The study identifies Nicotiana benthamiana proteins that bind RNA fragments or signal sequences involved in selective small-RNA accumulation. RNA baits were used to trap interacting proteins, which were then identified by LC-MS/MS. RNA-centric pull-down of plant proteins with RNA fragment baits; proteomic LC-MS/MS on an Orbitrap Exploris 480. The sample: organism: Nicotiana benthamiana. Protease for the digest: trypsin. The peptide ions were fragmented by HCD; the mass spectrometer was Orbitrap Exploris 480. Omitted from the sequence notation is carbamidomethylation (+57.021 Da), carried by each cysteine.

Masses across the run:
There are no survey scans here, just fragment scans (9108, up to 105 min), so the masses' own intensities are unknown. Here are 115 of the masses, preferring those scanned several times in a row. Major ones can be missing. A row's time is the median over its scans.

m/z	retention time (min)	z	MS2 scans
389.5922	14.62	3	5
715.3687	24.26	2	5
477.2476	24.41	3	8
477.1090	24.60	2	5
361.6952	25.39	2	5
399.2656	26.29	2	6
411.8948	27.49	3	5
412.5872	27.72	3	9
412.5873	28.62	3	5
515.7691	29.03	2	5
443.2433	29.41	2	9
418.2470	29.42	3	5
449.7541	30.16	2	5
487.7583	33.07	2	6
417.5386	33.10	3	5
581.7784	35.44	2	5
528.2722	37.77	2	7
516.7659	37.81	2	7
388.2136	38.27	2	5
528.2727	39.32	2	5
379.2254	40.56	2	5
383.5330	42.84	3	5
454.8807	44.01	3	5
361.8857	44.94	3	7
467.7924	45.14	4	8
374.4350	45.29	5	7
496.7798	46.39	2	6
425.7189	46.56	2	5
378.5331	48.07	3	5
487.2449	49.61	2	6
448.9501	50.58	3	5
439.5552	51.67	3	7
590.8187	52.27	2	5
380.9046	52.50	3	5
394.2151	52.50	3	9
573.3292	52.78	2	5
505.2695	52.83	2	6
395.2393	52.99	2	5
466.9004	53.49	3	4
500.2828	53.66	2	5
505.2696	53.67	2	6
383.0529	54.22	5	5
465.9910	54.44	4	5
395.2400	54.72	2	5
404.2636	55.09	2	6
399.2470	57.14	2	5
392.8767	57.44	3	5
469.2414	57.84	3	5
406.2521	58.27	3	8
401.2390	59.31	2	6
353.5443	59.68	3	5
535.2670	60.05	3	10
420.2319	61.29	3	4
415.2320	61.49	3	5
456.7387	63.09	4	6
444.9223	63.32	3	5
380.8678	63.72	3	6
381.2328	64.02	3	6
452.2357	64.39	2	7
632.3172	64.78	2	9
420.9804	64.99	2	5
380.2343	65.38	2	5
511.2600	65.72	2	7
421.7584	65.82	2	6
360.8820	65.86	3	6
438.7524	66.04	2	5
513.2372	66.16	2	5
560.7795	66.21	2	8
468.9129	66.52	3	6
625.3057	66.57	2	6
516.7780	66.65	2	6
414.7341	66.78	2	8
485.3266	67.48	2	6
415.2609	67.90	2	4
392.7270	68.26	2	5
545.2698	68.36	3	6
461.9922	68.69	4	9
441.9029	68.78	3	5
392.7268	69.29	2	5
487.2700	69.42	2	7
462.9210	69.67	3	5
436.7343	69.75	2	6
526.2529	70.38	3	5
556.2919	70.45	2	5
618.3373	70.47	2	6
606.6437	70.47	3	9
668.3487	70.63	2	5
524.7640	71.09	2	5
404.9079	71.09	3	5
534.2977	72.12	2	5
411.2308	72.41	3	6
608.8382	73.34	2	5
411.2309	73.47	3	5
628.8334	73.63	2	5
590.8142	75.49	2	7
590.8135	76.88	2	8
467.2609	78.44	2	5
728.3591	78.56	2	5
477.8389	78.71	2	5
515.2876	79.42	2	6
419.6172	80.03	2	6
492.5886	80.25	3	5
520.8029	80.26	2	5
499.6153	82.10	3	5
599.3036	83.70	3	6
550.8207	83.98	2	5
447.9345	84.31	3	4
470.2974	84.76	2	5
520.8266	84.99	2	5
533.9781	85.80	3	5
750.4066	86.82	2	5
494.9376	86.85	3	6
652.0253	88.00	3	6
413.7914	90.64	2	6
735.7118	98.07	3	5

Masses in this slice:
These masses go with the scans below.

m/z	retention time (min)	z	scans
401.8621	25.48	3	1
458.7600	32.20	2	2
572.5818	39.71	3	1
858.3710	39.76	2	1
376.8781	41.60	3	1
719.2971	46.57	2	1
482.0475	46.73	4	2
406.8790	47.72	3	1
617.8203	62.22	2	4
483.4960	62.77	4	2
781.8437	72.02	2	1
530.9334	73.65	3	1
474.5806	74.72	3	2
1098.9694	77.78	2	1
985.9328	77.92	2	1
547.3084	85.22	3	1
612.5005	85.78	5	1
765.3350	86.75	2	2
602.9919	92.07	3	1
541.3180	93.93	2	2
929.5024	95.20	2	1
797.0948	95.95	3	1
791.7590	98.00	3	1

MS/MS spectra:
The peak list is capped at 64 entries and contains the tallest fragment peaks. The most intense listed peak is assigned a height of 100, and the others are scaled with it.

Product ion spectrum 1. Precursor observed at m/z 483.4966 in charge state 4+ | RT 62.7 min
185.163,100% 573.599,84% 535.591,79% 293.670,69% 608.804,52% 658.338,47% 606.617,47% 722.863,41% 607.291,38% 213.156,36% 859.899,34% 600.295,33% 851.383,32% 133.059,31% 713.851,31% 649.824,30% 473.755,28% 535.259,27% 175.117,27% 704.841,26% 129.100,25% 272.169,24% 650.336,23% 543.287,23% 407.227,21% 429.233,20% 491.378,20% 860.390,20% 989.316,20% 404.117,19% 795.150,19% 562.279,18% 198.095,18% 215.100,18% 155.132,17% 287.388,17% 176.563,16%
Suggested sequence: IVDCQVMLDRDTGRPR
How sure: 99%
Labelled peaks: 175.117 = y1 | 272.169 = y2 | 293.670 = y5 2+ | 429.233 = y7 2+ | 543.287 = y9 2+ | 608.804 = y10 2+ | 658.338 = y11 2+ | 535.259 = y13 3+ | 859.899 = y14 2+ | 573.599 = y14 3+ | 606.617 = y15 3+ | 213.156 = b2 | 600.295 = y10-NH3 2+ | 649.824 = y11-NH3 2+ | 713.851 = y12-NH3 2+ | 851.383 = y14-NH3 2+ | 185.163 = a2 | 215.100 = int VD | 404.117 = int DCQ

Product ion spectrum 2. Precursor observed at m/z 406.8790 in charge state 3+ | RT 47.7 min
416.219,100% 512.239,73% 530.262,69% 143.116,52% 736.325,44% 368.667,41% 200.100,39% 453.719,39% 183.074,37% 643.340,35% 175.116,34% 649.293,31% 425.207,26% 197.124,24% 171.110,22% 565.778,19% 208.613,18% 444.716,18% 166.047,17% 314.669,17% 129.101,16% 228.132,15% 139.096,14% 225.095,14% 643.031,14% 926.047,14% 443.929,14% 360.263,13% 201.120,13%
Suggested sequence: AQLGLSHSYSR
How sure: 99%
Labelled peaks: 175.116 = y1 | 425.207 = y3 | 512.239 = y4 | 649.293 = y5 | 736.325 = y6 | 368.667 = y6 2+ | 453.719 = y8 2+ | 200.100 = b2 | 444.716 = y8-H2O 2+ | 565.778 = y10-NH3 2+ | 183.074 = b2-NH3 | 143.116 = int LG-CO | 171.110 = int LG | 201.120 = int LS | 225.095 = int SH

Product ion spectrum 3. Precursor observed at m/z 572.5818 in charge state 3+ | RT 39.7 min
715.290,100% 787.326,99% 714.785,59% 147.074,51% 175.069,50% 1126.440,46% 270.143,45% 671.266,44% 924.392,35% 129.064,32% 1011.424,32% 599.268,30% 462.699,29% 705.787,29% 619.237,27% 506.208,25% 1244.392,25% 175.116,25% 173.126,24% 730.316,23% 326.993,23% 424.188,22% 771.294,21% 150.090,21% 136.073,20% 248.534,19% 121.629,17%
Suggested sequence: SSLSSQDSHGMYSSSR
How sure: 99%
Labelled peaks: 175.116 = y1 | 599.268 = y5 | 730.316 = y6 | 787.326 = y7 | 924.392 = y8 | 462.699 = y8 2+ | 1011.424 = y9 | 506.208 = y9 2+ | 1126.440 = y10 | 671.266 = y12 2+ | 714.785 = y13 2+ | 175.069 = b2 | 771.294 = b15 2+ | 619.237 = y11-NH3 2+ | 705.787 = y13-H2O 2+ | 270.143 = b3-H2O | 147.074 = a2 | 136.073 = imm Y | 715.290 = y13 2+ 13C

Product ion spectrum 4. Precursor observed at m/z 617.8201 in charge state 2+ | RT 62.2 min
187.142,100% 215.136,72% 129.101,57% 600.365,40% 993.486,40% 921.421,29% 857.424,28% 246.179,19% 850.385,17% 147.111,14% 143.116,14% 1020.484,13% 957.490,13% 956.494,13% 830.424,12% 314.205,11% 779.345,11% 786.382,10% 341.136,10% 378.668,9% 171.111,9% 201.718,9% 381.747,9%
Suggested sequence: TLVAAM[Oxidation]EAADVK
How sure: 99%
Labelled peaks: 147.111 = y1 | 246.179 = y2 | 779.345 = y7 | 850.385 = y8 | 921.421 = y9 | 1020.484 = y10 | 215.136 = b2 | 314.205 = b3 | 129.101 = y1-H2O | 857.424 = y9-CH4SO | 956.494 = y10-CH4SO | 187.142 = a2 | 143.116 = int VA-CO | 171.111 = int VA | 957.490 = y10-CH4SO 13C

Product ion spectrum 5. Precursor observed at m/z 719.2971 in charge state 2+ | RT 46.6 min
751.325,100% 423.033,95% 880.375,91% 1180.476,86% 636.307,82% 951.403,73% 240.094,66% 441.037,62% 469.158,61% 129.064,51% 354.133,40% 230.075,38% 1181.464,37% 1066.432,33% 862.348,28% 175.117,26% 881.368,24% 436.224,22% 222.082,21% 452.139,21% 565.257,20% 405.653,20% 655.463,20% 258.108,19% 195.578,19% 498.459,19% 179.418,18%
Suggested sequence: EQNDAEDAENFR
How sure: 99%
Labelled peaks: 175.117 = y1 | 436.224 = y3 | 565.257 = y4 | 636.307 = y5 | 751.325 = y6 | 880.375 = y7 | 951.403 = y8 | 1066.432 = y9 | 1180.476 = y10 | 258.108 = b2 | 862.348 = y7-H2O | 240.094 = b2-H2O | 354.133 = b3-H2O | 469.158 = b4-H2O | 230.075 = int ND

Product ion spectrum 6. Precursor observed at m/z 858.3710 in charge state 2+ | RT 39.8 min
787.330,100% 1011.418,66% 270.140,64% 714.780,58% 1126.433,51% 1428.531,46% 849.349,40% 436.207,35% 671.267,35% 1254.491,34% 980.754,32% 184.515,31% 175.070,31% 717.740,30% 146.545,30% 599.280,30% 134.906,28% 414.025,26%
Same neutral mass as scan 3, at another charge and at about the same time. The peaks in common include that scan's b2, y5, y7, y9, y10, y12 2+ and y13 2+.
Suggested sequence: SSLSSQDSHGMYSSSR
How sure: 90%
Labelled peaks: 436.207 = y4 | 599.280 = y5 | 787.330 = y7 | 1011.418 = y9 | 1126.433 = y10 | 1254.491 = y11 | 671.267 = y12 2+ | 714.780 = y13 2+ | 175.070 = b2 | 270.140 = b3-H2O | 849.349 = parent-H2O 2+

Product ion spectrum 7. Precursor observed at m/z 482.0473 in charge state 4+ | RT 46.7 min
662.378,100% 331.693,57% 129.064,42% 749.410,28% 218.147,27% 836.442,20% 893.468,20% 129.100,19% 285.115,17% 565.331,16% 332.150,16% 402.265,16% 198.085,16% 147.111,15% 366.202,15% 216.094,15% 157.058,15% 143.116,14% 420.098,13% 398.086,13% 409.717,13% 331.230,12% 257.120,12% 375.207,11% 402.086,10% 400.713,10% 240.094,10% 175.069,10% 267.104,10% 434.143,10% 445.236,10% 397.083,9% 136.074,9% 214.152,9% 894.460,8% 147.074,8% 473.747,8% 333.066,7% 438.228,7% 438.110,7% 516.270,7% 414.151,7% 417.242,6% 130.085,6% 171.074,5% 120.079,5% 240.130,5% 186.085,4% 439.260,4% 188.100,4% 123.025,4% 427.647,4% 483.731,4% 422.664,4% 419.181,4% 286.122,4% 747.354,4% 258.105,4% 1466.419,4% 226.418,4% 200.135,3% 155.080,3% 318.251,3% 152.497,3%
Suggested sequence: unidentified

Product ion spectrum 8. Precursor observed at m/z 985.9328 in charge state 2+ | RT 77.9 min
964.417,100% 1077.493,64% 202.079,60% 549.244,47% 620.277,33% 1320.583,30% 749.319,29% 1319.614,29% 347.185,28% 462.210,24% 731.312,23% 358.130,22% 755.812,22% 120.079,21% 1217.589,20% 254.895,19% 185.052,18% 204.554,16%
Suggested sequence: NSSSFENQLSQEASDAEK
How sure: 90%
Labelled peaks: 347.185 = y3 | 462.210 = y4 | 549.244 = y5 | 620.277 = y6 | 749.319 = y7 | 964.417 = y9 | 1077.493 = y10 | 1319.614 = y12 | 202.079 = b2 | 731.312 = y7-H2O | 185.052 = b2-NH3 | 358.130 = b4-H2O | 120.079 = imm F

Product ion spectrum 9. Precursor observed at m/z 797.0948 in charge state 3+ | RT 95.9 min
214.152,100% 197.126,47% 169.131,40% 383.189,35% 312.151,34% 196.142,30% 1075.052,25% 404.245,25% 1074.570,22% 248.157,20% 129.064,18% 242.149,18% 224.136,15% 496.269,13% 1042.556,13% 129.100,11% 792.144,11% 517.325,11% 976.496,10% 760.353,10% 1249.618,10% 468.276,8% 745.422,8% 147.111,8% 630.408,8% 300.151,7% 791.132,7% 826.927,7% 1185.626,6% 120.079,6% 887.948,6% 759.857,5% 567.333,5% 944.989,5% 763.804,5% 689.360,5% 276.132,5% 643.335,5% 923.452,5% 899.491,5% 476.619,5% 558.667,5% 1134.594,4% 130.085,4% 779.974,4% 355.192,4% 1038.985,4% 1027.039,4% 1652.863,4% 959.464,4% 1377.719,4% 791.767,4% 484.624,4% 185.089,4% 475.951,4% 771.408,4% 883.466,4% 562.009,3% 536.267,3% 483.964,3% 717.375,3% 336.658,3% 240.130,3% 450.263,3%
Suggested sequence: QIPVDAIFQKDEM[Oxidation]IDIIGVTK
How sure: 99%
Labelled peaks: 147.111 = y1 | 248.157 = y2 | 404.245 = y4 | 517.325 = y5 | 630.408 = y6 | 745.422 = y7 | 1134.594 = y10 | 1249.618 = y11 | 1377.719 = y12 | 689.360 = y12 2+ | 1652.863 = y14 | 826.927 = y14 2+ | 883.466 = y15 2+ | 976.496 = y17 2+ | 1074.570 = y19 2+ | 242.149 = b2 | 129.100 = y1-H2O | 130.085 = y1-NH3 | 1185.626 = y11-CH4SO | 1042.556 = y19-CH4SO 2+ | 224.136 = b2-H2O | 536.267 = b5-NH3 | 214.152 = a2 | 300.151 = int DAI | 312.151 = int PVD | 383.189 = int PVDA | 496.269 = int PVDAI | 643.335 = int PVDAIF | 120.079 = imm F

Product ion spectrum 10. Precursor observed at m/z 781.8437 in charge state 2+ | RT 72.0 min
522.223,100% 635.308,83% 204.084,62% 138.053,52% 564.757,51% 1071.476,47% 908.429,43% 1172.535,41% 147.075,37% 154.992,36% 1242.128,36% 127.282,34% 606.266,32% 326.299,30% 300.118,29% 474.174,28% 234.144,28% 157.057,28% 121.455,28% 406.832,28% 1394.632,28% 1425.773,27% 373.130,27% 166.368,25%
Suggested sequence: SSDTTYCILCQSK
How sure: 90%
Labelled peaks: 234.144 = y2 | 522.223 = y4 | 635.308 = y5 | 908.429 = y7 | 1071.476 = y8 | 1172.535 = y9 | 157.057 = b2-H2O | 373.130 = b4-H2O | 474.174 = b5-H2O | 147.075 = a2

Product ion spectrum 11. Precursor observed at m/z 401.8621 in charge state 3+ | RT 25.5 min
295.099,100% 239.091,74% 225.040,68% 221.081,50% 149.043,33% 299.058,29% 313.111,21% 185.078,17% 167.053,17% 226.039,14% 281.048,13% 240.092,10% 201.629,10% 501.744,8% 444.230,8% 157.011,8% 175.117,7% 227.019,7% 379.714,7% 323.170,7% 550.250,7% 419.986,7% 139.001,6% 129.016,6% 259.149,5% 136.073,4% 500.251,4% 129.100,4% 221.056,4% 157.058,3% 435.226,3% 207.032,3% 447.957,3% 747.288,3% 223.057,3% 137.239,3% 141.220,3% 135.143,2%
Suggested sequence: SNDELQDARR
How sure: 90%
Labelled peaks: 175.117 = y1 | 201.629 = y3 2+ | 323.170 = y5 2+ | 379.714 = y6 2+ | 444.230 = y7 2+ | 501.744 = y8 2+ | 500.251 = y4-NH3 | 435.226 = y7-H2O 2+ | 550.250 = y9-NH3 2+

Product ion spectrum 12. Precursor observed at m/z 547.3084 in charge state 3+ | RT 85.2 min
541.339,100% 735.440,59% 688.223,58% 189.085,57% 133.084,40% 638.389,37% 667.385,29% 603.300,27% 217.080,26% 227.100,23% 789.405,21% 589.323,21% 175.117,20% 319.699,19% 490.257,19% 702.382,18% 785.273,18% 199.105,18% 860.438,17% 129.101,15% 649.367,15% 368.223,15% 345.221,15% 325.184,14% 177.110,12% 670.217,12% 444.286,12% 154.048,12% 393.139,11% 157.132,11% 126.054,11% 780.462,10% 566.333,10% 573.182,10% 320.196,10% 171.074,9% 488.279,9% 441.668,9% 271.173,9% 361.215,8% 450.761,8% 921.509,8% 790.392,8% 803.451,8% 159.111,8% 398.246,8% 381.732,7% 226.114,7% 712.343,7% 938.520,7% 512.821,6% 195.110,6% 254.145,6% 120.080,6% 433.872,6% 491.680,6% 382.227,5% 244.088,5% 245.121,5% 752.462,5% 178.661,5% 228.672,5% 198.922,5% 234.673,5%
Suggested sequence: RQIPATLASVDALER
How sure: 99%
Labelled peaks: 175.117 = y1 | 488.279 = y4 | 603.300 = y5 | 702.382 = y6 | 789.405 = y7 | 860.438 = y8 | 398.246 = b3 | 566.333 = b5 | 667.385 = b6 | 780.462 = b7 | 938.520 = b9 | 649.367 = b6-H2O | 325.184 = b6-H2O 2+ | 381.732 = b7-H2O 2+ | 382.227 = b7-NH3 2+ | 921.509 = b9-NH3

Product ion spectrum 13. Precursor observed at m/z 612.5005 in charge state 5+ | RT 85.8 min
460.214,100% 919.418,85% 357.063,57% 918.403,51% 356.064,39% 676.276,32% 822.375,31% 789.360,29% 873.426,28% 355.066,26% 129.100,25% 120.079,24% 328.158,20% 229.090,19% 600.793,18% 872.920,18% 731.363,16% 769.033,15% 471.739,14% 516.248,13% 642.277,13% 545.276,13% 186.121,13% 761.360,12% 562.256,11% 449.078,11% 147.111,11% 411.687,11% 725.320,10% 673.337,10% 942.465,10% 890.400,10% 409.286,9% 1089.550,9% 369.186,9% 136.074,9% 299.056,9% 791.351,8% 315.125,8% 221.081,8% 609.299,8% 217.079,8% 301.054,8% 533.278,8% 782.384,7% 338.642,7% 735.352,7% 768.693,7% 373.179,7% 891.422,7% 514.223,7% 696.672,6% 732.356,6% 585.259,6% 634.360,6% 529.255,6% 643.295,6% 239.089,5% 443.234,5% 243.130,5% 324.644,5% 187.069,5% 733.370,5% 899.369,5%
Suggested sequence: NNVGEQITDASGKPADPFQFGGGHFRPSK
How sure: 90%
Labelled peaks: 147.111 = y1 | 634.360 = y5 | 443.234 = y8 2+ | 471.739 = y9 2+ | 1089.550 = y10 | 545.276 = y10 2+ | 609.299 = y11 2+ | 731.363 = y13 2+ | 872.920 = y16 2+ | 696.672 = y20 3+ | 768.693 = y22 3+ | 229.090 = b2 | 328.158 = b3 | 514.223 = b5 | 642.277 = b6 | 129.100 = y1-H2O | 600.793 = y11-NH3 2+ | 120.079 = imm F | 769.033 = y22 3+ 13C | 873.426 = y16 2+ 13C

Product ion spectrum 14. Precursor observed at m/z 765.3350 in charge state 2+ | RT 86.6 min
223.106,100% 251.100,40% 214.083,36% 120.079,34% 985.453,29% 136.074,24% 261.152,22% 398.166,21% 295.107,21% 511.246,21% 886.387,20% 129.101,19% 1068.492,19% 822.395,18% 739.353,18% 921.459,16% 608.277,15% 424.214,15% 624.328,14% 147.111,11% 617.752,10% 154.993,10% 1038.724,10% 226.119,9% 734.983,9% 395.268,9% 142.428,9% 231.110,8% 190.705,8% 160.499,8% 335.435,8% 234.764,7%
Suggested sequence: SYFM[Oxidation]VM[Oxidation]DLSYNK
How sure: 99%
Labelled peaks: 147.111 = y1 | 261.152 = y2 | 424.214 = y3 | 511.246 = y4 | 624.328 = y5 | 739.353 = y6 | 886.387 = y7 | 985.453 = y8 | 251.100 = b2 | 398.166 = b3 | 129.101 = y1-H2O | 921.459 = y8-CH4SO | 1068.492 = y9-CH4SO | 223.106 = a2 | 295.107 = int FM[Oxidation] | 120.079 = imm F | 136.074 = imm Y

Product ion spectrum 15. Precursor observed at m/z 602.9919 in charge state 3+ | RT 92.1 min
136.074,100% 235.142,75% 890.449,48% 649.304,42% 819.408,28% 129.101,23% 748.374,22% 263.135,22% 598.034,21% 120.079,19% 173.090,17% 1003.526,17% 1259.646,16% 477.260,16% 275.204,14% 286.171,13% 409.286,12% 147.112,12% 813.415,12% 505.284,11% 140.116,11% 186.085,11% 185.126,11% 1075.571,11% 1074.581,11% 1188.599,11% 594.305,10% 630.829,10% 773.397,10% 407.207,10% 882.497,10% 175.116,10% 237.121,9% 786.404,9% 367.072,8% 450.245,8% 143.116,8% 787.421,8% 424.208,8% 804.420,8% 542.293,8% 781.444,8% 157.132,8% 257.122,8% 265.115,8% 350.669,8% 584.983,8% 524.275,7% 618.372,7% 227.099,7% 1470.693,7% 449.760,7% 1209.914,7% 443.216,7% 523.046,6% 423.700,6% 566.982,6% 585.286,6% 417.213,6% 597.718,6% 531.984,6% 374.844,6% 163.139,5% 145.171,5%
Suggested sequence: VYTAIANALAAVGDSDKK
How sure: 99%
Labelled peaks: 147.112 = y1 | 275.204 = y2 | 477.260 = y4 | 649.304 = y6 | 748.374 = y7 | 819.408 = y8 | 890.449 = y9 | 1003.526 = y10 | 1074.581 = y11 | 1188.599 = y12 | 1259.646 = y13 | 263.135 = b2 | 804.420 = b8 | 129.101 = y1-H2O | 417.213 = b4-H2O | 786.404 = b8-H2O | 235.142 = a2 | 157.132 = int AI-CO | 173.090 = int TA | 185.126 = int AI | 186.085 = int AN | 237.121 = int YT-CO | 257.122 = int ANA | 265.115 = int YT | 286.171 = int TAI | 136.074 = imm Y

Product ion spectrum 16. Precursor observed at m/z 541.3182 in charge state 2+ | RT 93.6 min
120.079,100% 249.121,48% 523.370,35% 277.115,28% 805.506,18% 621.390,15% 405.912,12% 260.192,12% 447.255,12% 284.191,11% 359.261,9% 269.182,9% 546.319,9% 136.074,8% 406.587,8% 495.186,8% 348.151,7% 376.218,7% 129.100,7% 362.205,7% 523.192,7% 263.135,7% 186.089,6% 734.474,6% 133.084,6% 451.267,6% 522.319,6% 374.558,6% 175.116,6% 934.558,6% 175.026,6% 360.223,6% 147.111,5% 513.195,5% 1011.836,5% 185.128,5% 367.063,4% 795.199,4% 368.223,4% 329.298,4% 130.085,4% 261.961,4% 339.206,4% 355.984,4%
Suggested sequence: FEAIVYVLK
How sure: 50%
Also possible: FEALVYVLK, probability 50%
I/L variants: identical fragment masses.
Labelled peaks (first sequence): 147.111 = y1 | 260.192 = y2 | 359.261 = y3 | 522.319 = y4 | 621.390 = y5 | 734.474 = y6 | 805.506 = y7 | 934.558 = y8 | 277.115 = b2 | 348.151 = b3 | 129.100 = y1-H2O | 130.085 = y1-NH3 | 249.121 = a2 | 185.128 = int AI | 263.135 = int VY | 284.191 = int AIV | 362.205 = int VYV | 376.218 = int IVY | 447.255 = int AIVY | 120.079 = imm F | 136.074 = imm Y

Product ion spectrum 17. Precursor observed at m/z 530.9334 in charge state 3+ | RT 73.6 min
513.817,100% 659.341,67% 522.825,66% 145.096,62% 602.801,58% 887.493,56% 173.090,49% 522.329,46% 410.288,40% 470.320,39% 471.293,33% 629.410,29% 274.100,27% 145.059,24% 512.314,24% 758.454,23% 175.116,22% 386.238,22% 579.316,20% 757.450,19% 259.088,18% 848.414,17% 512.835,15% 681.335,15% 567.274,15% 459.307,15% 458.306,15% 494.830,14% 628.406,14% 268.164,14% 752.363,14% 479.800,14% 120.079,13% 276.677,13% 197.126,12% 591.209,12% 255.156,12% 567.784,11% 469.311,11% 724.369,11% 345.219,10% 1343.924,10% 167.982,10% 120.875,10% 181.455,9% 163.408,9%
Suggested sequence: SGELAERPGDSFLGR
How sure: 99%
Labelled peaks: 175.116 = y1 | 345.219 = y3 | 579.316 = y5 | 848.414 = y8 | 602.801 = y11 2+ | 659.341 = y12 2+ | 145.059 = b2 | 274.100 = b3 | 120.079 = imm F

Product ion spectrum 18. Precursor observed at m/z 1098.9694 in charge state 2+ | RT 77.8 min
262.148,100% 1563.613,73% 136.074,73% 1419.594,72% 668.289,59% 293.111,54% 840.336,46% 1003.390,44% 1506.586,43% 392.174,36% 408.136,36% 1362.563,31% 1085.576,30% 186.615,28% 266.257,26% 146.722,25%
Suggested sequence: LDYELGSGSGSQYGDAYGDSR
How sure: 90%
Labelled peaks: 262.148 = y2 | 668.289 = y6 | 840.336 = y8 | 1003.390 = y9 | 1506.586 = y15 | 1563.613 = y16 | 392.174 = b3 | 293.111 = int YE | 408.136 = int DYE | 136.074 = imm Y

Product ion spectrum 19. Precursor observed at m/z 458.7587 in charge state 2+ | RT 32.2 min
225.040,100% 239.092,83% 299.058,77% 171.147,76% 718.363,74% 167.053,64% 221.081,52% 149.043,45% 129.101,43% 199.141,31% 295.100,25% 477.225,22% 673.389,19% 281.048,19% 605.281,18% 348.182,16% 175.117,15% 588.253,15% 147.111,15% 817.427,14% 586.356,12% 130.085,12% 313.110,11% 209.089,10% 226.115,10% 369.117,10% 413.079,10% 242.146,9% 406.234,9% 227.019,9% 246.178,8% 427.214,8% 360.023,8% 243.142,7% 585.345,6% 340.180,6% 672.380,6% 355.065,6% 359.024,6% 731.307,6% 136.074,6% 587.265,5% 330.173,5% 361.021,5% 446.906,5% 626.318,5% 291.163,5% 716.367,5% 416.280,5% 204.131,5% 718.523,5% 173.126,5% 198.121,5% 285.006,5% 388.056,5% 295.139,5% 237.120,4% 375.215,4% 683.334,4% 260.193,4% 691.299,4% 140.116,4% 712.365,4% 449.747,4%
Suggested sequence: VVLQEGSGK
How sure: 99%
Labelled peaks: 147.111 = y1 | 204.131 = y2 | 291.163 = y3 | 348.182 = y4 | 477.225 = y5 | 605.281 = y6 | 718.363 = y7 | 817.427 = y8 | 199.141 = b2 | 129.101 = y1-H2O | 130.085 = y1-NH3 | 330.173 = y4-H2O | 587.265 = y6-H2O | 588.253 = y6-NH3 | 171.147 = a2 | 449.747 = parent-H2O 2+

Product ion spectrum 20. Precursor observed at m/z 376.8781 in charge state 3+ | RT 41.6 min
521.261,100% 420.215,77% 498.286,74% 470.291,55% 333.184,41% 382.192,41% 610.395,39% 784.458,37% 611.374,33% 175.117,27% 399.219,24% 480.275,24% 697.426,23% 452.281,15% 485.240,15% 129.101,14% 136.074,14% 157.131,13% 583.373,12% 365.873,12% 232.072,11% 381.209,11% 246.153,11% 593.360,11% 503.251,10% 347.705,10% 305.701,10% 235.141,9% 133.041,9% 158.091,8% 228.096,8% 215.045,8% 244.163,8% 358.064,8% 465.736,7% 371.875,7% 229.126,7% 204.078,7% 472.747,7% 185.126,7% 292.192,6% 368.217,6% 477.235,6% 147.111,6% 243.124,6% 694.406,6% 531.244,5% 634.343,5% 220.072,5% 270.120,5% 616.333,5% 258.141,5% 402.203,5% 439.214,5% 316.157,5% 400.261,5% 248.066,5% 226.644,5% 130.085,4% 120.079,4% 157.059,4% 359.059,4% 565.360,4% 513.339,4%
Suggested sequence: IACSSPLRPK
How sure: 99%
Labelled peaks: 147.111 = y1 | 244.163 = y2 | 400.261 = y3 | 513.339 = y4 | 610.395 = y5 | 305.701 = y5 2+ | 697.426 = y6 | 784.458 = y7 | 472.747 = y8 2+ | 185.126 = b2 | 129.101 = y1-H2O | 130.085 = y1-NH3 | 157.131 = a2 | 133.041 = imm C(cam)

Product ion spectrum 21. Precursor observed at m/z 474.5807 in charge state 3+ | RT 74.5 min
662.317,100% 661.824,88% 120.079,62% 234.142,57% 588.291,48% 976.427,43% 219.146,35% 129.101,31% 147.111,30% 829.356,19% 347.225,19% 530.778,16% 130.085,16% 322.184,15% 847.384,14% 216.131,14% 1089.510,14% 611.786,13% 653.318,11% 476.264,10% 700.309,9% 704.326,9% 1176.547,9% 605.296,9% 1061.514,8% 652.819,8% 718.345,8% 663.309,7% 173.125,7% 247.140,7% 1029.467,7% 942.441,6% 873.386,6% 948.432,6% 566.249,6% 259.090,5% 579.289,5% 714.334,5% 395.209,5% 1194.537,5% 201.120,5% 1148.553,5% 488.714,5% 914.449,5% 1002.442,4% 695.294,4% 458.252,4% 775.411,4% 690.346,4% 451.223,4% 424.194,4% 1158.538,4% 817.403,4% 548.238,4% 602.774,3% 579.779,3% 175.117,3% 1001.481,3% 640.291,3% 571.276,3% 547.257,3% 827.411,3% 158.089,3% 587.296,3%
Suggested sequence: VFDREGLEELSK
How sure: 99%
Labelled peaks: 147.111 = y1 | 234.142 = y2 | 347.225 = y3 | 476.264 = y4 | 775.411 = y7 | 530.778 = y9 2+ | 588.291 = y10 2+ | 661.824 = y11 2+ | 247.140 = b2 | 704.326 = b6 | 817.403 = b7 | 129.101 = y1-H2O | 130.085 = y1-NH3 | 216.131 = y2-H2O | 458.252 = y4-H2O | 587.296 = y5-H2O | 1158.538 = y10-NH3 | 579.289 = y10-H2O 2+ | 579.779 = y10-NH3 2+ | 652.819 = y11-H2O 2+ | 219.146 = a2 | 173.125 = int LS-CO | 201.120 = int LS | 259.090 = int EE | 548.238 = int FDRE | 120.079 = imm F | 653.318 = y11-H2O 2+ 13C

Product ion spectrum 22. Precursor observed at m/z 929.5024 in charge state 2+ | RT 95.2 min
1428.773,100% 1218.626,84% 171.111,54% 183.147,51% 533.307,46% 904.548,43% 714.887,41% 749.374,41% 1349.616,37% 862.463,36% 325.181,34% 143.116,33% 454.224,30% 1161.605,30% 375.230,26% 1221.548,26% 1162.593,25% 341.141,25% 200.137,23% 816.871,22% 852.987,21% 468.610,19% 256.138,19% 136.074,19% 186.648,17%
Suggested sequence: AVATSPIGGEILTDCLIK
How sure: 90%
Labelled peaks: 533.307 = y4 | 749.374 = y6 | 862.463 = y7 | 1161.605 = y10 | 1218.626 = y11 | 1428.773 = y13 | 714.887 = y13 2+ | 171.111 = b2 | 325.181 = b4-H2O | 143.116 = a2 | 454.224 = int PIGGE

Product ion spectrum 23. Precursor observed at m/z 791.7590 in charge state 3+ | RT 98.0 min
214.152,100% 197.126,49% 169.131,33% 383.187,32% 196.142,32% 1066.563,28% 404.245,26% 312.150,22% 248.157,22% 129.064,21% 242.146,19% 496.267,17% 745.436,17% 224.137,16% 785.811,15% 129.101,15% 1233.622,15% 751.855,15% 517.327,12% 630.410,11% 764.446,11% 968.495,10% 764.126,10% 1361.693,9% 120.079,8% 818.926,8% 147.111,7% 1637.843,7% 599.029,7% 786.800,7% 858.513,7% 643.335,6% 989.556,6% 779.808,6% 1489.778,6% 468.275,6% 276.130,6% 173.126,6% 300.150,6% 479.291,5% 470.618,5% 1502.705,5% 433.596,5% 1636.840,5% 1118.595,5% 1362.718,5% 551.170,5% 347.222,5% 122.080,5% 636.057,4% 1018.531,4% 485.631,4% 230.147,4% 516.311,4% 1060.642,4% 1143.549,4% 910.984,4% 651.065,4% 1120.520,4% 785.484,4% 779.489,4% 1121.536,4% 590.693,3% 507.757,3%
Relative to scan 9, the neutral mass is about 16.01 Da lighter. Recurring here: that scan's b2, y1, y2, y4, y5, y6 and y7. Shifted by that mass, divided by the ion's charge: that scan's y10 to 1118.595, y11 to 1233.622, y14 to 1636.840, y14 2+ to 818.926, y17 2+ to 968.495.
Suggested sequence: QIPVDAIFQKDEMIDIIGVTK
How sure: 99%
Labelled peaks: 147.111 = y1 | 248.157 = y2 | 347.222 = y3 | 404.245 = y4 | 517.327 = y5 | 630.410 = y6 | 745.436 = y7 | 858.513 = y8 | 989.556 = y9 | 1118.595 = y10 | 1233.622 = y11 | 1489.778 = y13 | 1636.840 = y14 | 818.926 = y14 2+ | 910.984 = y16 2+ | 968.495 = y17 2+ | 1066.563 = y19 2+ | 242.146 = b2 | 129.101 = y1-H2O | 230.147 = y2-H2O | 224.137 = b2-H2O | 214.152 = a2 | 169.131 = int PV-CO | 197.126 = int PV | 276.130 = int FQ | 300.150 = int DAI | 312.150 = int PVD | 383.187 = int PVDA | 496.267 = int PVDAI | 643.335 = int PVDAIF | 120.079 = imm F | 1637.843 = y14 13C

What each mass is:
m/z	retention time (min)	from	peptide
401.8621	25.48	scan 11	SNDELQDARR
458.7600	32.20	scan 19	VVLQEGSGK
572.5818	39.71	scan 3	SSLSSQDSHGMYSSSR
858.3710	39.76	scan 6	SSLSSQDSHGMYSSSR
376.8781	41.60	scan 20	IACSSPLRPK
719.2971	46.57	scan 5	EQNDAEDAENFR
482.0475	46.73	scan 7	not assigned
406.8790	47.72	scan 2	AQLGLSHSYSR
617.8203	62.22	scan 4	TLVAAM[Oxidation]EAADVK
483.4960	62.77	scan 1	IVDCQVMLDRDTGRPR
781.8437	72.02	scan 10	SSDTTYCILCQSK
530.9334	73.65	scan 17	SGELAERPGDSFLGR
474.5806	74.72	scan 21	VFDREGLEELSK
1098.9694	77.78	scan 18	LDYELGSGSGSQYGDAYGDSR
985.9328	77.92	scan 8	NSSSFENQLSQEASDAEK
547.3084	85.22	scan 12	RQIPATLASVDALER
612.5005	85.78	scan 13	NNVGEQITDASGKPADPFQFGGGHFRPSK
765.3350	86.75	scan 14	SYFM[Oxidation]VM[Oxidation]DLSYNK
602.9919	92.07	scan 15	VYTAIANALAAVGDSDKK
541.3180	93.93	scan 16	FEAIVYVLK (I or L uncertain)
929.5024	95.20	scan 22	AVATSPIGGEILTDCLIK
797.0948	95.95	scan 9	QIPVDAIFQKDEM[Oxidation]IDIIGVTK
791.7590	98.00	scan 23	QIPVDAIFQKDEMIDIIGVTK